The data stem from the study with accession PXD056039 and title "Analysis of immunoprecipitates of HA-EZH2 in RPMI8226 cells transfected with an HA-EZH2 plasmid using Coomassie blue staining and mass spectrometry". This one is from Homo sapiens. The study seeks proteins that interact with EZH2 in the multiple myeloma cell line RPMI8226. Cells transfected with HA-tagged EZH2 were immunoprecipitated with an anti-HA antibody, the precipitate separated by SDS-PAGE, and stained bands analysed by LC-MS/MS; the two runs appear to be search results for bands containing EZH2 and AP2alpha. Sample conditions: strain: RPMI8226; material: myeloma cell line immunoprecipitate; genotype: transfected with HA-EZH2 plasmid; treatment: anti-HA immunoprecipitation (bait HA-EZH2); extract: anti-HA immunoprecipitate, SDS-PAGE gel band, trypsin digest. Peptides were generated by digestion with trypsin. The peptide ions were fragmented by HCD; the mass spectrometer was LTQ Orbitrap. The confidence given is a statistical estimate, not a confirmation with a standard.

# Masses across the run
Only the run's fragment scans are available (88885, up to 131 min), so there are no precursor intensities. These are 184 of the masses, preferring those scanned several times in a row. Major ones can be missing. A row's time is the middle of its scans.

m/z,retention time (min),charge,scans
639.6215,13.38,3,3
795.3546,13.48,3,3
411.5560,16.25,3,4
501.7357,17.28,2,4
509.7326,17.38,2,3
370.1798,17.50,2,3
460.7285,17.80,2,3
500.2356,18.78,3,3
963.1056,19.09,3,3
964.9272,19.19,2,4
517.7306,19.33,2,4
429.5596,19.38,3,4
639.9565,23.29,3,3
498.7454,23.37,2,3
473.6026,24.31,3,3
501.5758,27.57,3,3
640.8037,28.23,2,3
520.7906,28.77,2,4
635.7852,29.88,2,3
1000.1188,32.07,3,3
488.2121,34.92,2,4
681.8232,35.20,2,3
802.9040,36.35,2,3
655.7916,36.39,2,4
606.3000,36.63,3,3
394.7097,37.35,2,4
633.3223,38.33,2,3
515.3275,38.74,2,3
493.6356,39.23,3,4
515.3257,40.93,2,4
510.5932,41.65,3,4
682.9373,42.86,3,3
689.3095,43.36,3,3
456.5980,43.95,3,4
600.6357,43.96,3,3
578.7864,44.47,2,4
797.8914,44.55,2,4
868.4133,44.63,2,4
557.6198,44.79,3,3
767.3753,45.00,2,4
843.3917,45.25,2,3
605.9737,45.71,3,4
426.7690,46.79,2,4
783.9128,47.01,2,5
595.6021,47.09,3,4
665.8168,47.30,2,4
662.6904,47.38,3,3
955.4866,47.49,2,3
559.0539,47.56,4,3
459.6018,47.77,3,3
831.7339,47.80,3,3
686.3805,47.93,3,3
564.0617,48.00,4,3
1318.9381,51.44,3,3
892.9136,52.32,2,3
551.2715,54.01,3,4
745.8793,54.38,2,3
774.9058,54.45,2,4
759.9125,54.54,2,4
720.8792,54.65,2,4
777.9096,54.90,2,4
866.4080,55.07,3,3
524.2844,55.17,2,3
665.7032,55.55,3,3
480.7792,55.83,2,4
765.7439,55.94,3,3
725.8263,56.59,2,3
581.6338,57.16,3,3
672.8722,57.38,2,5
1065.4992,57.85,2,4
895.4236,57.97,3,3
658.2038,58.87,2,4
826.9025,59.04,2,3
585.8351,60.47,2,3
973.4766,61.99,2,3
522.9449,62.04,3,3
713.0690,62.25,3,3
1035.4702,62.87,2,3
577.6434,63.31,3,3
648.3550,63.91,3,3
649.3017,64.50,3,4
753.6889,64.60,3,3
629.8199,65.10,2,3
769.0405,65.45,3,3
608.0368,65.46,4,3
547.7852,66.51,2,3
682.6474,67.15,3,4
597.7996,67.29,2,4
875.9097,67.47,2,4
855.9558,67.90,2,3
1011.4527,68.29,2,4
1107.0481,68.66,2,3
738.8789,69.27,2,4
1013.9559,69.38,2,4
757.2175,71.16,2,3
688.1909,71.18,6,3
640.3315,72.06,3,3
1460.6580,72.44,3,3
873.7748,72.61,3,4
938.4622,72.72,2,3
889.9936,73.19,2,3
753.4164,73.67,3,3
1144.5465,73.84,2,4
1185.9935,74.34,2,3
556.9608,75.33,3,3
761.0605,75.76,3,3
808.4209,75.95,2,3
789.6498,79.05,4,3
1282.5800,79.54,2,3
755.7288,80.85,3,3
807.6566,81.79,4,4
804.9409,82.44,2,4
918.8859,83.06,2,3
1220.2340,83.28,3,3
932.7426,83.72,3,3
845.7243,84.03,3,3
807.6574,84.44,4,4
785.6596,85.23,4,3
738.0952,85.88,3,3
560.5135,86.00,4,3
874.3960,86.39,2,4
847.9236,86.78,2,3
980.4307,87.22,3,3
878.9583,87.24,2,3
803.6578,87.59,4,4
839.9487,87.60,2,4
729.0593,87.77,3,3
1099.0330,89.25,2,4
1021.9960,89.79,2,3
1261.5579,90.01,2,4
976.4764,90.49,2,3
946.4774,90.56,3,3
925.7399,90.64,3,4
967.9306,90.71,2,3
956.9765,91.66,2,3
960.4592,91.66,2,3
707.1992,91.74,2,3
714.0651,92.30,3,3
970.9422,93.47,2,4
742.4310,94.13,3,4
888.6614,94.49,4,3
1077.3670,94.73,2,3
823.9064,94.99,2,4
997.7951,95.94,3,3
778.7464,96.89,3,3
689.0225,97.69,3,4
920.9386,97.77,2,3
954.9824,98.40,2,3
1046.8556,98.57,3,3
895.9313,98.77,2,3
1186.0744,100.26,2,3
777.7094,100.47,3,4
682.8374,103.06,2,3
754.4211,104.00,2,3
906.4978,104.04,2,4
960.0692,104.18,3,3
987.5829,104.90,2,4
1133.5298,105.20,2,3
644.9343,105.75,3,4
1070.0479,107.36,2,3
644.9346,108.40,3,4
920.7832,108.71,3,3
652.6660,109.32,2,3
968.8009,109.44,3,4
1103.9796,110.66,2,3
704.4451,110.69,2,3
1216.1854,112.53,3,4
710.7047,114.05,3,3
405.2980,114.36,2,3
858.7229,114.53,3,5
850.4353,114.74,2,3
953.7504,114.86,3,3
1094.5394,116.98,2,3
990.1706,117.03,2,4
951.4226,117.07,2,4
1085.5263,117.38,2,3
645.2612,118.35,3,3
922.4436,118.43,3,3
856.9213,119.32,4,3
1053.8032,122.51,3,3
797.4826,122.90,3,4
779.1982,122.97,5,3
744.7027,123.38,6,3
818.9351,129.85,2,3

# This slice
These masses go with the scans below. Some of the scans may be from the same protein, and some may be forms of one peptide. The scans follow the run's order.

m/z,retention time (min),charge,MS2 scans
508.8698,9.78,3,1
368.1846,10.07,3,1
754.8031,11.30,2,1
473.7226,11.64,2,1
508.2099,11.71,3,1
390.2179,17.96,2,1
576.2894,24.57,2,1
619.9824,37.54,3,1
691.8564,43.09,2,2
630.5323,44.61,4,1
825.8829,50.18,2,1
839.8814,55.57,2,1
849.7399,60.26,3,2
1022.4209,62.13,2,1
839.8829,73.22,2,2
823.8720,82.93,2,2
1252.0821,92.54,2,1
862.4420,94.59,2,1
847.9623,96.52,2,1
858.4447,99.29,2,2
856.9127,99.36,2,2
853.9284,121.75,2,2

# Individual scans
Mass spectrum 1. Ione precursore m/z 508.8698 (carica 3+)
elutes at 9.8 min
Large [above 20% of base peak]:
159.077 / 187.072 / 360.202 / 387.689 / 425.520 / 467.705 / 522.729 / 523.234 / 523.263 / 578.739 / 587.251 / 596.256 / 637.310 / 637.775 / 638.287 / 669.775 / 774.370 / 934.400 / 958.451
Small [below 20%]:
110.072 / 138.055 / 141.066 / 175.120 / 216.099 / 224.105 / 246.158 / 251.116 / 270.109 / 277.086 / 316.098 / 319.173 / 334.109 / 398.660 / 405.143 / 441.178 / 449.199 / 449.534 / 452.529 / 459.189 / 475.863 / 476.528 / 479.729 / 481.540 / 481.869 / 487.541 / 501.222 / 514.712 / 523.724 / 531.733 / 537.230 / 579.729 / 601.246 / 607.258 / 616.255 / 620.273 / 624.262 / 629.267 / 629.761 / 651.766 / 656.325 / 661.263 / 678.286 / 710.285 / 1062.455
Peak assignments: 175.120: y_1 +R | 246.158: y_2 +A | 360.202: y_3 +N | 523.263: y_4 +Y | 637.310: y_5 +N | 774.370: y_6 +H | 387.689: y_6^2+ | 934.400: y_7 +C[+57.0215] | 467.705: y_7^2+ | 1062.455: y_8 +Q | 531.733: y_8^2+ | 596.256: y_9^2+ +E | 669.775: y_10^2+ +M[+15.9949] | 187.072: b_2 +DA | 334.109: b_3 +M[+15.9949] | 459.189: y_7-NH3^2+ | 587.251: y_9-H2O^2+ | 637.775: y_10-CH4SO^2+ | 661.263: y_10-NH3^2+ | 270.109: b_3-CH4SO | 316.098: b_3-H2O | 159.077: a_2 | 487.541: precursor-CH4SO^3+ | 277.086: int. M[+15.9949]E | 405.143: int. M[+15.9949]EQ | 110.072: immonium H
Best hit: DAM[+15.9949]EQC[+57.0215]HNYNAR (very strong)
Protein: Zinc finger protein ubi-d4 (DPF2, Q92785)

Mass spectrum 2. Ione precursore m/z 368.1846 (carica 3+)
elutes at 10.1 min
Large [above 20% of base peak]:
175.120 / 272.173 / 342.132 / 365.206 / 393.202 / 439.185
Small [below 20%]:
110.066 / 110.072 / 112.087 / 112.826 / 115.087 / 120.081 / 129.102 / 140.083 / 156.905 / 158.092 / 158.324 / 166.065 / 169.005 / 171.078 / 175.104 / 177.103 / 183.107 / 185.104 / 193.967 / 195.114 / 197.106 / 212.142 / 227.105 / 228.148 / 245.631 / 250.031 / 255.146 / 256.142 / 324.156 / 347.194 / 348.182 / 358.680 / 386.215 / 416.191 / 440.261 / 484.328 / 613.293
Peak assignments: 175.120: y_1 +R | 272.173: y_2 +P | 613.293: y_5 +PED | 185.104: b_1 +[+27.9949]-R | 256.142: b_2 +A | 393.202: b_3 +H | 197.106: b_3^2+ | 245.631: b_4^2+ +P | 358.680: b_6^2+ +PE | 416.191: b_7^2+ +D | 158.092: y_1-NH3 | 255.146: y_2-NH3 | 228.148: a_2 | 365.206: a_3 | 195.114: int. PP | 227.105: int. PE | 324.156: int. PPE | 342.132: int. PED | 439.185: int. PPED | 110.072: immonium H | 112.087: immonium R-NH3
Best hit: [+27.9949]-RAHPPEDPR (weak)
Protein: Zinc finger protein ubi-d4 (DPF2, Q92785), if the peptide is right

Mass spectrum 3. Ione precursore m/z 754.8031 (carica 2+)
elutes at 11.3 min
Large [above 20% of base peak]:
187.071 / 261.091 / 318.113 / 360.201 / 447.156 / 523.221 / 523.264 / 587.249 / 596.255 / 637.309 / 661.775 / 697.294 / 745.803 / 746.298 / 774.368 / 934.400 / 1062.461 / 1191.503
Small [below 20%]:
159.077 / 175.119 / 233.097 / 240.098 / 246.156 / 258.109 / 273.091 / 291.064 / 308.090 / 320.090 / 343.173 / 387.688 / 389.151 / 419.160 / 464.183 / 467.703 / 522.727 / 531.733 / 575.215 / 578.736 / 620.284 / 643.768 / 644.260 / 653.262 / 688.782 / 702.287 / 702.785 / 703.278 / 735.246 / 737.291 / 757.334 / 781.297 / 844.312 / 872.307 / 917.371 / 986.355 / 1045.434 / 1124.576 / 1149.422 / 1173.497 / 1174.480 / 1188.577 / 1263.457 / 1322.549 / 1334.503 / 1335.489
Relative to scan 1, this peptide measures about 16.00 Da lighter. Shared peaks include scan 1's y_5, y_6, y_6^2+, y_7, y_7^2+, y_8, y_8^2+ and y_9^2+. Shifted by that mass, divided by the ion's charge: that scan's b_3 to 318.113, y_10^2+ to 661.775.
Peak assignments: 175.119: y_1 +R | 246.156: y_2 +A | 360.201: y_3 +N | 523.264: y_4 +Y | 637.309: y_5 +N | 774.368: y_6 +H | 387.688: y_6^2+ | 934.400: y_7 +C[+57.0215] | 467.703: y_7^2+ | 1062.461: y_8 +Q | 531.733: y_8^2+ | 1191.503: y_9 +E | 596.255: y_9^2+ | 1322.549: y_10 +M | 661.775: y_10^2+ | 697.294: y_11^2+ +A | 187.071: b_2 +DA | 318.113: b_3 +M | 447.156: b_4 +E | 575.215: b_5 +Q | 735.246: b_6 +C[+57.0215] | 872.307: b_7 +H | 986.355: b_8 +N | 1149.422: b_9 +Y | 1263.457: b_10 +N | 1334.503: b_11 +A | 343.173: y_3-NH3 | 620.284: y_5-NH3 | 757.334: y_6-NH3 | 917.371: y_7-NH3 | 1045.434: y_8-NH3 | 523.221: y_8-NH3^2+ | 1173.497: y_9-H2O | 1174.480: y_9-NH3 | 587.249: y_9-H2O^2+ | 653.262: y_10-NH3^2+ | 688.782: y_11-NH3^2+ | 159.077: a_2 | 419.160: a_4 | 844.312: a_7 | 745.803: precursor-H2O^2+ | 746.298: precursor-NH3^2+ | 233.097: int. ME-CO | 240.098: int. EQ-H2O | 258.109: int. EQ | 261.091: int. ME | 389.151: int. MEQ
Best hit: DAMEQC[+57.0215]HNYNAR (very strong)
Protein: Zinc finger protein ubi-d4 (DPF2, Q92785)

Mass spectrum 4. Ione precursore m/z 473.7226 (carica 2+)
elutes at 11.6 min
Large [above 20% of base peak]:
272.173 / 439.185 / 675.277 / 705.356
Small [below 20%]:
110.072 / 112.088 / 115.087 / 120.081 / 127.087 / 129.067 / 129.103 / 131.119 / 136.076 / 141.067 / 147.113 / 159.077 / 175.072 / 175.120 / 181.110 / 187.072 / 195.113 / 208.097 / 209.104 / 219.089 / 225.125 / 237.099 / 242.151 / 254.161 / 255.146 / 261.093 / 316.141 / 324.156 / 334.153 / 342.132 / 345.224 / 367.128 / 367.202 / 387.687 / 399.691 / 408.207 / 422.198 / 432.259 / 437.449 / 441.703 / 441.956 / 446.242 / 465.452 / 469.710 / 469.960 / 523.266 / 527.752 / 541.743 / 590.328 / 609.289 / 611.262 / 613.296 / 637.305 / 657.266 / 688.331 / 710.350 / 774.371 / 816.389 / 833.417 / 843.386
Peak assignments: 175.120: y_1 +R | 272.173: y_2 +P | 613.296: y_5 +PED | 710.350: y_6 +P | 237.099: b_2 +[+27.9949]-AH | 334.153: b_3 +P | 675.277: b_6 +PED | 254.161: y_2-H2O | 255.146: y_2-NH3 | 219.089: b_2-H2O | 316.141: b_3-H2O | 657.266: b_6-H2O | 209.104: a_2 | 195.113: int. PP | 324.156: int. PPE | 342.132: int. PED | 439.185: int. PPED | 110.072: immonium H | 112.088: immonium R-NH3
Best hit: [+27.9949]-AHPPEDPR (moderate)
Protein: Zinc finger protein ubi-d4 (DPF2, Q92785), if the peptide is right

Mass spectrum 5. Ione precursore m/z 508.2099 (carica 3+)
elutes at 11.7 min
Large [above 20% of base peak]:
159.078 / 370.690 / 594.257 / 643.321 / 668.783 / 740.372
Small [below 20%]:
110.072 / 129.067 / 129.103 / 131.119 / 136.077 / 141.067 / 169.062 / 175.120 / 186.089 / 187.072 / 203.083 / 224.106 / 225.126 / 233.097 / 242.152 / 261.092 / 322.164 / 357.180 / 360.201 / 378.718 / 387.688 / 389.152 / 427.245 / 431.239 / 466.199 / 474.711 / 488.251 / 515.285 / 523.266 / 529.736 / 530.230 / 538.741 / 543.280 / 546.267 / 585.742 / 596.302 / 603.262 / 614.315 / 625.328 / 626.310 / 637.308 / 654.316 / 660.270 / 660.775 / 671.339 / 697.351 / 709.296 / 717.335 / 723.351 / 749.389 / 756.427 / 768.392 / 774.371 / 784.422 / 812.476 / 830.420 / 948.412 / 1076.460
Against scan 3, this peptide measures about 14.02 Da heavier. Recurring here: that scan's b_2, y_1, y_3, y_4, y_5, y_6 and y_6^2+. Shifted by that mass, divided by the ion's charge: that scan's y_7 to 948.412, y_7^2+ to 474.711, y_8^2+ to 538.741, y_9^2+ to 603.262, y_10^2+ to 668.783.
Peak assignments: 175.120: y_1 +R | 360.201: y_3 +NA | 523.266: y_4 +Y | 637.308: y_5 +N | 774.371: y_6 +H | 387.688: y_6^2+ | 948.412: y_7 +C[+71.0371] | 474.711: y_7^2+ | 538.741: y_8^2+ +Q | 603.262: y_9^2+ +E | 668.783: y_10^2+ +M | 187.072: b_2 +DA | 466.199: y_7-NH3^2+ | 530.230: y_8-NH3^2+ | 594.257: y_9-H2O^2+ | 660.270: y_10-NH3^2+ | 169.062: b_2-H2O | 159.078: a_2 | 389.152: int. MEQ | 110.072: immonium H | 136.077: immonium Y | 660.775: y_10-NH3^2+ 13C
Best hit: DAMEQC[+71.0371]HNYNAR (strong)
Protein: Zinc finger protein ubi-d4 (DPF2, Q92785)

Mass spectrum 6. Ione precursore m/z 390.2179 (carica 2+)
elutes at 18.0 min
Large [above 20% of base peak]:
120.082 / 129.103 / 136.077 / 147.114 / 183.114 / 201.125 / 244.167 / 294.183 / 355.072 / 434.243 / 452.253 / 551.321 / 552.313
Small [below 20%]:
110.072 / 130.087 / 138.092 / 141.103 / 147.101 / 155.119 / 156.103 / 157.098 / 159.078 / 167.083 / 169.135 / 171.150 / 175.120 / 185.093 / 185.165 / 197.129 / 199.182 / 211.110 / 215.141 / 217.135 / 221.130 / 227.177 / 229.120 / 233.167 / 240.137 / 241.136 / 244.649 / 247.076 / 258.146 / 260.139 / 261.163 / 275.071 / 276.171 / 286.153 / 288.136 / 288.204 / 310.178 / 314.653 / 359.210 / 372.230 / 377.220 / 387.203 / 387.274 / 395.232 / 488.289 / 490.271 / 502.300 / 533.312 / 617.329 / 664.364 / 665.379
Peak assignments: 147.114: y_1 +K | 294.183: y_2 +F | 395.232: y_3 +T | 452.253: y_4 +G | 551.321: y_5 +V | 229.120: b_2 +EV | 129.103: y_1-H2O | 130.087: y_1-NH3 | 276.171: y_2-H2O | 377.220: y_3-H2O | 434.243: y_4-H2O | 533.312: y_5-H2O | 211.110: b_2-H2O | 310.178: b_3-H2O | 201.125: a_2 | 157.098: int. VG | 159.078: int. GT | 240.137: int. VGT-H2O | 258.146: int. VGT | 120.082: immonium F
Best hit: EVVGTFK (very strong)
Protein: Branched-chain-amino-acid aminotransferase, cytosolic (BCAT1, P54687)

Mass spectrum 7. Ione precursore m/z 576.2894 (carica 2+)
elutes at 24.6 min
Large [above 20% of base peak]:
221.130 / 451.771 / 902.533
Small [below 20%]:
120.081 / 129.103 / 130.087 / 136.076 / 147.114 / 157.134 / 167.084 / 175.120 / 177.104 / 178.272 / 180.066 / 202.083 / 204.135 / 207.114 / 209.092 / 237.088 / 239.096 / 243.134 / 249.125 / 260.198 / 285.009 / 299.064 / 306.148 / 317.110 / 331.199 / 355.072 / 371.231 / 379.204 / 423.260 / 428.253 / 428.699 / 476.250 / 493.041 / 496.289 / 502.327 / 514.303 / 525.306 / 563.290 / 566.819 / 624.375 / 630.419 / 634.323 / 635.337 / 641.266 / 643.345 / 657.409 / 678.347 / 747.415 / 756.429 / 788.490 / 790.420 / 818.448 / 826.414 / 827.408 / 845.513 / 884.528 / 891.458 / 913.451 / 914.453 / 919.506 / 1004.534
Peak assignments: nothing assigned
Best hit: no confident match
Seems to contain ions of: TFGGGTKLEIK [z=2] - 147.114: y_1 | 249.125: b_2 | 260.198: y_2 | 502.327: y_4 | 630.419: y_5 | 788.490: y_7 | 845.513: y_8 | 891.458: b_9 | 902.533: y_9 | 1004.534: b_10

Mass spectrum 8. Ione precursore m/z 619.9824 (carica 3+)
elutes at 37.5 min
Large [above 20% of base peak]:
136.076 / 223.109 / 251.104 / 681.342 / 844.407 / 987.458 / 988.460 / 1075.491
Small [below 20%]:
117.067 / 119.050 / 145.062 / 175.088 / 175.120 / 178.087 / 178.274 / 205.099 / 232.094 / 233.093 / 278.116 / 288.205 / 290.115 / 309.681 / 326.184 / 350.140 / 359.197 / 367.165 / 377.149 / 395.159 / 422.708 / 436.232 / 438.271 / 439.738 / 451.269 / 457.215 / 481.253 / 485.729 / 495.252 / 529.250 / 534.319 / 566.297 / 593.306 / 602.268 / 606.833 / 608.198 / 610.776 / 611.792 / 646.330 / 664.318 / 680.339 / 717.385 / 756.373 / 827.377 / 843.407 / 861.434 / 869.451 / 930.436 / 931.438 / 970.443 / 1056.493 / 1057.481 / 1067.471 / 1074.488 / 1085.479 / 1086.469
Peak assignments: nothing assigned
Best hit: unidentified

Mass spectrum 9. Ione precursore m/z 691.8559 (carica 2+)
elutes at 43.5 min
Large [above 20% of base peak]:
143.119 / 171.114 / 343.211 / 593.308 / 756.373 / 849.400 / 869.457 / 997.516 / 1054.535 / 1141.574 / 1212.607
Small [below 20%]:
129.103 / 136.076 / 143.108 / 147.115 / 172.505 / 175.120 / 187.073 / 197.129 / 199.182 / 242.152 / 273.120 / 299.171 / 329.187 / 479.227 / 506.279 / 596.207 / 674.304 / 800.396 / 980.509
Peak assignments: 175.120: y_1 +R | 343.211: y_3 +PA | 506.279: y_4 +Y | 593.308: y_5 +S | 756.373: y_6 +Y | 869.457: y_7 +L | 997.516: y_8 +Q | 1054.535: y_9 +G | 1141.574: y_10 +S | 1212.607: y_11 +A | 171.114: b_2 +GL | 242.152: b_3 +A | 329.187: b_4 +S | 143.119: a_2 | 273.120: int. SGQ | 299.171: int. GQL | 136.076: immonium Y
Best hit: GLASGQLYSYPAR (very strong)
Protein: Zinc finger protein ubi-d4 (DPF2, Q92785)

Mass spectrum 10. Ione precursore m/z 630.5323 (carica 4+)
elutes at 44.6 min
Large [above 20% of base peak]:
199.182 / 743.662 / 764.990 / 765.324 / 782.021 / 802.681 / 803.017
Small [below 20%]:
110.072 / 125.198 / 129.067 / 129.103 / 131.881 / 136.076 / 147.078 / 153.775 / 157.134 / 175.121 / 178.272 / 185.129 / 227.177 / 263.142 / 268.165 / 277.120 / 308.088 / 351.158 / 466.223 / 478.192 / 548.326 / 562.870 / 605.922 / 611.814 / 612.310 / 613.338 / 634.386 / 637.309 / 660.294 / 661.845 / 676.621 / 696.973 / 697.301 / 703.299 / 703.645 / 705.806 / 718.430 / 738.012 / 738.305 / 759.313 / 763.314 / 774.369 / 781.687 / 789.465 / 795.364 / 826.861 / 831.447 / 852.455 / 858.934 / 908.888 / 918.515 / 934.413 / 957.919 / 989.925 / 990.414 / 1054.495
Compared with scan 1, the neutral mass is about 994.51 Da heavier. Recurring here: scan 1's y_1, y_5, y_6 and y_7.
Peak assignments: 175.121: y_1 +R | 637.309: y_5 | 774.369: y_6 +H | 934.413: y_7 +C[+57.0215] | 826.861: y_13^2+ | 605.922: y_14^3+ +Y | 989.925: y_15^2+ +Y | 660.294: y_15^3+ | 764.990: y_18^3+ +GEQ | 802.681: y_19^3+ +L | 227.177: b_2 +LL | 957.919: y_15-CH4SO^2+ | 990.414: b_16-NH3^2+ | 199.182: a_2 | 110.072: immonium H | 136.076: immonium Y | 765.324: y_18^3+ 13C | 803.017: y_19^3+ 13C
Best hit: LLGEQYYKDAM[+15.9949]EQC[+57.0215]HNYNAR (strong)
Protein: Zinc finger protein ubi-d4 (DPF2, Q92785)

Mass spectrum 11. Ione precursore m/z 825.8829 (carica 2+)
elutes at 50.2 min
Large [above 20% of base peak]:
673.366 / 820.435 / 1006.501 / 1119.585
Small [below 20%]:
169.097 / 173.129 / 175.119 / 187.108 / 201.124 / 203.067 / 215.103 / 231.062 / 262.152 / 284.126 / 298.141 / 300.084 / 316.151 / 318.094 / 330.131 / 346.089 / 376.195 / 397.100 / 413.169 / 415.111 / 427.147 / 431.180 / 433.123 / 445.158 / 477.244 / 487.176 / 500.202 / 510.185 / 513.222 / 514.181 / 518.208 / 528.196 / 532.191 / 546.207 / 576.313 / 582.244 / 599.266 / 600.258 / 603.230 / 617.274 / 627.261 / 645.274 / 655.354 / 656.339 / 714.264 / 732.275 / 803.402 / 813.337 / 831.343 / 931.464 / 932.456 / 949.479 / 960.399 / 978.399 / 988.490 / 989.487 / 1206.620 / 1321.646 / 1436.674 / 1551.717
Peak assignments: 175.119: y_1 +R | 262.152: y_2 +S | 376.195: y_3 +N | 477.244: y_4 +T | 576.313: y_5 +V | 673.366: y_6 +P | 820.435: y_7 +F | 949.479: y_8 +E | 1006.501: y_9 +G | 1119.585: y_10 +L | 1206.620: y_11 +S | 1321.646: y_12 +D | 1436.674: y_13 +D | 215.103: b_2 +VD | 330.131: b_3 +D | 445.158: b_4 +D | 532.191: b_5 +S | 645.274: b_6 +L | 831.343: b_8 +GE | 655.354: y_6-H2O | 656.339: y_6-NH3 | 803.402: y_7-NH3 | 931.464: y_8-H2O | 932.456: y_8-NH3 | 988.490: y_9-H2O | 427.147: b_4-H2O | 514.181: b_5-H2O | 627.261: b_6-H2O | 813.337: b_8-H2O | 960.399: b_9-H2O | 187.108: a_2 | 173.129: int. SL-CO | 201.124: int. SL | 203.067: int. DS | 231.062: int. DD | 298.141: int. DSL-H2O | 300.084: int. DDS-H2O | 316.151: int. DSL | 318.094: int. DDS | 346.089: int. DDD | 431.180: int. DDSL | 433.123: int. DDDS | 989.487: y_9-H2O 13C
Best hit: VDDDSLGEFPVTNSR (very strong)
Protein: Zinc finger protein ubi-d4 (DPF2, Q92785)

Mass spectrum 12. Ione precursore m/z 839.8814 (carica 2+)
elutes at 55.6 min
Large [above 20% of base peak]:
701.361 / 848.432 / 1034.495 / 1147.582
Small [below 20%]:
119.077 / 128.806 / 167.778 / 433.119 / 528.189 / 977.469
Peak assignments: 701.361: y_6 | 848.432: y_7 +F | 977.469: y_8 +E | 1034.495: y_9 +G | 1147.582: y_10 +L | 433.119: int. DDDS
Best hit: VDDDSLGEFPVTNS[+27.9949]R (very weak) or VDDDSLGEFPVT[+27.9949]NSR (very weak)
The site of the modification is ambiguous.
Protein: Zinc finger protein ubi-d4 (DPF2, Q92785), if the peptide is right

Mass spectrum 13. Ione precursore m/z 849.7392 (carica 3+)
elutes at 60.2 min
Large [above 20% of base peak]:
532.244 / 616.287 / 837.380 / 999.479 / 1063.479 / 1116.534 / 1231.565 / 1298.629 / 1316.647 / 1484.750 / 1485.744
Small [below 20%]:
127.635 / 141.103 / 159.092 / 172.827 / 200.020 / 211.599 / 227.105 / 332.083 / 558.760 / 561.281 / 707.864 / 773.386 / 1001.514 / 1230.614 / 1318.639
Peak assignments: 837.380: y_7 | 1063.479: y_9 +PE | 532.244: y_9^2+ | 1231.565: y_11 +PA | 616.287: y_11^2+ | 773.386: b_6 | 1001.514: b_8 +EV | 1116.534: b_9 +D | 558.760: b_9^2+ | 1316.647: b_11 +LS | 1484.750: b_13 +PA | 999.479: y_9-CH4SO | 1298.629: b_11-H2O | 227.105: int. PE | 159.092: immonium W | 1485.744: b_13 13C
Best hit: WSTLREEVDLSPAPESEVEAM[+15.9949]R (strong)
Protein: Protein AAR2 homolog (AAR2, Q9Y312)

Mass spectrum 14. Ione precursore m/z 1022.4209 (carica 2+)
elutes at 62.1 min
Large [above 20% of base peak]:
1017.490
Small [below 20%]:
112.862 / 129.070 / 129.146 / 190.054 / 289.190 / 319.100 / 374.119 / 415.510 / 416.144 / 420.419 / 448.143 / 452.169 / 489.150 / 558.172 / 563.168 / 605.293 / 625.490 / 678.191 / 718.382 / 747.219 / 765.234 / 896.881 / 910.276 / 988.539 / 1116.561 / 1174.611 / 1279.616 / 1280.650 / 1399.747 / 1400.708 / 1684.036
Peak assignments: 605.293: y_5 | 718.382: y_6 +L | 1017.490: y_9 +PSD | 1116.561: y_10 +V | 1279.616: y_11 +Y | 190.054: b_1 +[+42.0106]-M[+15.9949] | 319.100: b_2 +E | 448.143: b_3 +E | 563.168: b_4 +D | 678.191: b_5 +D | 765.234: b_6 +S | 747.219: b_6-H2O | 910.276: b_7-H2O | 374.119: int. EED | 489.150: int. EEDD
Best hit: [+42.0106]-M[+15.9949]EEDDSYVPSDLTAEER (very strong)
Protein: Cytohesin-1 (CYTH1, Q15438)

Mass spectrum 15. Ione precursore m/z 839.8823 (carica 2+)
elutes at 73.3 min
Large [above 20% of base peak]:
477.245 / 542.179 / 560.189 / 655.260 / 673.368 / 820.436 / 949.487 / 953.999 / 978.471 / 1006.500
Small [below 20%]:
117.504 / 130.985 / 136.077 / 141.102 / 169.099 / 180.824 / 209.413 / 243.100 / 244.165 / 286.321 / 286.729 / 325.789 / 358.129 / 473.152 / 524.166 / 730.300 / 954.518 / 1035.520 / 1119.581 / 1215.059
Against scan 11, this peptide measures about 28.00 Da heavier. The peaks in common include that scan's y_4, y_6, y_7, y_8, y_9 and y_10. Moved by the same mass: that scan's b_2 to 243.100, b_3 to 358.129, b_4 to 473.152, b_5 to 560.189.
Peak assignments: 477.245: y_4 | 673.368: y_6 +PV | 820.436: y_7 +F | 949.487: y_8 +E | 1006.500: y_9 +G | 1119.581: y_10 +L | 243.100: b_2 +[+27.9949]-VD | 358.129: b_3 +D | 473.152: b_4 +D | 560.189: b_5 +S | 730.300: b_7 +LG | 542.179: b_5-H2O | 655.260: b_6-H2O
Best hit: [+27.9949]-VDDDSLGEFPVTNSR (strong)
Protein: Zinc finger protein ubi-d4 (DPF2, Q92785)

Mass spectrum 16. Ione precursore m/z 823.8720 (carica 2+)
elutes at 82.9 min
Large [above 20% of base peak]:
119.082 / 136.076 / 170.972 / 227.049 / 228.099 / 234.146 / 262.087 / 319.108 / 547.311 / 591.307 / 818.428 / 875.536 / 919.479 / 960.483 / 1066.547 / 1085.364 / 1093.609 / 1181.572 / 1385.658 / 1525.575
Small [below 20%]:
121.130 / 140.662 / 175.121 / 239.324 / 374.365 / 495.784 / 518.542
Peak assignments: 234.146: y_2 +SK | 591.307: y_5 +EDI | 818.428: y_8 +GAV | 919.479: y_9 +T | 1066.547: y_10 +F | 1181.572: y_11 +D | 1385.658: y_13 +GF | 262.087: b_2 +TC[+57.0215] | 319.108: b_3 +G
Best hit: TC[+57.0215]GFDFTGAVEDISK (very strong)
Protein: Aspartate aminotransferase, mitochondrial (GOT2, P00505)

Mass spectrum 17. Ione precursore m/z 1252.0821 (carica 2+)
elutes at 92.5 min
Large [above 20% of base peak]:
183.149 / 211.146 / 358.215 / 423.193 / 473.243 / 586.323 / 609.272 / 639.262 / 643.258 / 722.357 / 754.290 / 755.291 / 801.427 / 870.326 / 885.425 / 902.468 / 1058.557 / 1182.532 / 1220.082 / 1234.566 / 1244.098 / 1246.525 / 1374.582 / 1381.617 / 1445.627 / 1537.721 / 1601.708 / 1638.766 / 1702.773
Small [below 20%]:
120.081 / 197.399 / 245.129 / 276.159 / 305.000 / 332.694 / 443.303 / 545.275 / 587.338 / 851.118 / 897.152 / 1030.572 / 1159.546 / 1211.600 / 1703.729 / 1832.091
Peak assignments: 276.159: y_2 +EK | 423.193: y_3 +M[+15.9949] | 609.272: y_4 +W | 722.357: y_5 +I | 885.425: y_6 +Y | 1246.525: y_9 +SNC[+57.0215] | 1374.582: y_10 +Q | 1445.627: y_11 +A | 1601.708: y_13 +GV | 1702.773: y_14 +T | 211.146: b_2 +LP | 358.215: b_3 +F | 586.323: b_5 +LD | 801.427: b_7 +SQ | 902.468: b_8 +T | 1058.557: b_10 +GV | 545.275: y_4-CH4SO | 1182.532: y_9-CH4SO | 1537.721: y_13-CH4SO | 1638.766: y_14-CH4SO | 183.149: a_2 | 245.129: int. PF | 473.243: int. PFLD | 120.081: immonium F
Best hit: LPFLDSQTGVAQSNC[+57.0215]YIWM[+15.9949]EK (very strong)
Protein: Zinc finger protein ubi-d4 (DPF2, Q92785)

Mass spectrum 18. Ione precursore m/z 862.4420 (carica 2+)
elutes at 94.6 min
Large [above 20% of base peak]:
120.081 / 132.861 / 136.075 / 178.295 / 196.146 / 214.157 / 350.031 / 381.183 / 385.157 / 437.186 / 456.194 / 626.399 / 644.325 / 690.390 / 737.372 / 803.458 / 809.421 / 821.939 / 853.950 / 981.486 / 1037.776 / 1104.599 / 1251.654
Peak assignments: 381.183: y_3 +SM[+15.9949]K | 690.390: y_6 +PVL | 803.458: y_7 +L | 1104.599: y_10 +SDV | 1251.654: y_11 +F | 385.157: b_3-NH3 | 456.194: b_4-NH3 | 214.157: a_2 | 120.081: immonium F
Best hit: QIC[+57.0215]AFSDVLPVLSM[+15.9949]K (strong)
Protein: Protein AAR2 homolog (AAR2, Q9Y312)

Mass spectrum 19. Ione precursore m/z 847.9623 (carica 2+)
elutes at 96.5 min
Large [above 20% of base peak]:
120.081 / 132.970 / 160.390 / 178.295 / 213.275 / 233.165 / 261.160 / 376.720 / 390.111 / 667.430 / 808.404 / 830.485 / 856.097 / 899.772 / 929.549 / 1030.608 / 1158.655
Peak assignments: 830.485: y_7 | 929.549: y_8 +V | 1030.608: y_9 +T | 1158.655: y_11 +GA | 261.160: b_2 +LF | 233.165: a_2 | 120.081: immonium F
Best hit: LFFEGATVVILNM[+15.9949]PK (strong)
Protein: Protein AAR2 homolog (AAR2, Q9Y312)

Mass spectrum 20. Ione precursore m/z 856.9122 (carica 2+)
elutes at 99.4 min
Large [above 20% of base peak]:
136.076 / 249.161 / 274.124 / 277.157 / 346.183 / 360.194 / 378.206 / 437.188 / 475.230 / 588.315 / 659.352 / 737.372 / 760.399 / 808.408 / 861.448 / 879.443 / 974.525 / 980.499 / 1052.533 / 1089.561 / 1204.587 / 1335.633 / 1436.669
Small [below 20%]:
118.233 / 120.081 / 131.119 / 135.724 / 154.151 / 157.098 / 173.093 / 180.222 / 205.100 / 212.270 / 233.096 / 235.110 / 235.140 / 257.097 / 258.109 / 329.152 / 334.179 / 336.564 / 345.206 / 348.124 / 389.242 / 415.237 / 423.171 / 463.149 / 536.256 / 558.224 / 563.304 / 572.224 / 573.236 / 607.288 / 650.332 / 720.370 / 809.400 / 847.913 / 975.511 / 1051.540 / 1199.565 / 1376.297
Peak assignments: 346.183: y_3 +GNR | 475.230: y_4 +E | 588.315: y_5 +L | 659.352: y_6 +A | 760.399: y_7 +T | 861.448: y_8 +T | 974.525: y_9 +L | 1089.561: y_10 +D | 1204.587: y_11 +D | 1335.633: y_12 +M | 1436.669: y_13 +T | 277.157: b_2 +YL | 378.206: b_3 +T | 360.194: b_3-H2O | 249.161: a_2 | 847.913: precursor-H2O^2+ | 173.093: int. TA | 205.100: int. TM-CO | 233.096: int. TM | 348.124: int. TMD | 463.149: int. TMDD | 136.076: immonium Y
Best hit: YLTMDDLTTALEGNR (very strong)
Protein: Branched-chain-amino-acid aminotransferase, cytosolic (BCAT1, P54687)
Likely co-fragmented peptide: LC[+57.0215]YVALDFEQEM[+15.9949]ATAASSSSLEK [z=3] - 274.124: b_2 | 389.242: y_3 | 437.188: b_3 | 536.256: b_4 | 563.304: y_5 | 737.372: y_7 | 808.408: y_8 | 879.443: y_9 | 980.499: y_10 | 1051.540: y_11

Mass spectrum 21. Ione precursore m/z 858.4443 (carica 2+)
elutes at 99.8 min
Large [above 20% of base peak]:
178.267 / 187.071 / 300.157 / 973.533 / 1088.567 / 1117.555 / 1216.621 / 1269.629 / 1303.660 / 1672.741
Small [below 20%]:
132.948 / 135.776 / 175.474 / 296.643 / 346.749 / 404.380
Peak assignments: 973.533: y_9 | 1088.567: y_10 +D | 1216.621: y_11 +Q | 1303.660: y_12 +S | 187.071: b_2 +EG | 300.157: b_3 +L
Best hit: EGLISQDGS[+27.9949]SLEALLR (very weak) or EGLISQDGSS[+27.9949]LEALLR (very weak)
The site of the modification is ambiguous.
Protein: Zinc finger protein ubi-d4 (DPF2, Q92785), if the peptide is right

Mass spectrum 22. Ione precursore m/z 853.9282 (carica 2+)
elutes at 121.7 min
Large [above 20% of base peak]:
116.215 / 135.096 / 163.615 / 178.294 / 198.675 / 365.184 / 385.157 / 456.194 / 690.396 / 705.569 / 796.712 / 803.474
Peak assignments: 690.396: y_6 | 803.474: y_7 +L | 385.157: b_3 +[-17.0265]-QIC[+57.0215] | 456.194: b_4 +A
Best hit: [-17.0265]-QIC[+57.0215]AFSDVLPVLSM[+15.9949]K (strong)
Protein: Protein AAR2 homolog (AAR2, Q9Y312)

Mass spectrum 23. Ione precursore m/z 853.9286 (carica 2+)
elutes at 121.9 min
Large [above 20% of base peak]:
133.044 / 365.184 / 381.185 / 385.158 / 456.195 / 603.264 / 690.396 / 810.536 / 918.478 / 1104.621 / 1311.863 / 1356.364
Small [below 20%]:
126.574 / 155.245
Same precursor as scan 22 and at about the same time. Shared peaks include that scan's b_3, b_4 and y_6.
Peak assignments: 381.185: y_3 +SM[+15.9949]K | 690.396: y_6 +PVL | 385.158: b_3 +[-17.0265]-QIC[+57.0215] | 456.195: b_4 +A | 603.264: b_5 +F | 133.044: immonium C(cam)
Best hit: [-17.0265]-QIC[+57.0215]AFSDVLPVLSM[+15.9949]K (strong)
Protein: Protein AAR2 homolog (AAR2, Q9Y312)

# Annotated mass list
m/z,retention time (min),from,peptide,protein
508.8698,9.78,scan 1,DAM[+15.9949]EQC[+57.0215]HNYNAR,DPF2
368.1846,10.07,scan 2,[+27.9949]-RAHPPEDPR (uncertain),"DPF2, if the peptide is right"
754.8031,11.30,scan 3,DAMEQC[+57.0215]HNYNAR,DPF2
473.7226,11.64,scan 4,[+27.9949]-AHPPEDPR (uncertain),"DPF2, if the peptide is right"
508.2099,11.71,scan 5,DAMEQC[+71.0371]HNYNAR,DPF2
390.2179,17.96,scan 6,EVVGTFK,BCAT1
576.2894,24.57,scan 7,not assigned,-
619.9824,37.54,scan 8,not assigned,-
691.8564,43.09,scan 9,GLASGQLYSYPAR,DPF2
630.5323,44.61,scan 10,LLGEQYYKDAM[+15.9949]EQC[+57.0215]HNYNAR,DPF2
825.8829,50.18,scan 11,VDDDSLGEFPVTNSR,DPF2
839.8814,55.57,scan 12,VDDDSLGEFPVTNS[+27.9949]R (only a guess),"DPF2, if the peptide is right"
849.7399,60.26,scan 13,WSTLREEVDLSPAPESEVEAM[+15.9949]R,AAR2
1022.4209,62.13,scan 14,[+42.0106]-M[+15.9949]EEDDSYVPSDLTAEER,CYTH1
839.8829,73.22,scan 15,[+27.9949]-VDDDSLGEFPVTNSR,DPF2
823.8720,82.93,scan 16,TC[+57.0215]GFDFTGAVEDISK,GOT2
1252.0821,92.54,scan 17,LPFLDSQTGVAQSNC[+57.0215]YIWM[+15.9949]EK,DPF2
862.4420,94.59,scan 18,QIC[+57.0215]AFSDVLPVLSM[+15.9949]K,AAR2
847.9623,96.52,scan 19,LFFEGATVVILNM[+15.9949]PK,AAR2
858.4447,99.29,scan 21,EGLISQDGS[+27.9949]SLEALLR (only a guess),"DPF2, if the peptide is right"
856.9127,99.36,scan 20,YLTMDDLTTALEGNR,BCAT1
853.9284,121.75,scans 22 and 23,[-17.0265]-QIC[+57.0215]AFSDVLPVLSM[+15.9949]K,AAR2

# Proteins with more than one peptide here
- Scans 1, 3, 5, 9, 10, 11, 15 and 17: 5 peptides of Zinc finger protein ubi-d4 (DPF2, Q92785). These scans cover residues 11-30, 39-59, 65-77 and 138-152 of its 391 residues. Scans 2, 4, 12 and 21 may belong here too.
- Scans 6 and 20: 2 peptides of Branched-chain-amino-acid aminotransferase, cytosolic (BCAT1, P54687). These scans cover residues 20-26 and 310-324 of its 386 residues.
- Scans 13, 18, 19, 22 and 23: 3 peptides of Protein AAR2 homolog (AAR2, Q9Y312). These scans cover residues 14-28, 91-112 and 154-168 of its 384 residues.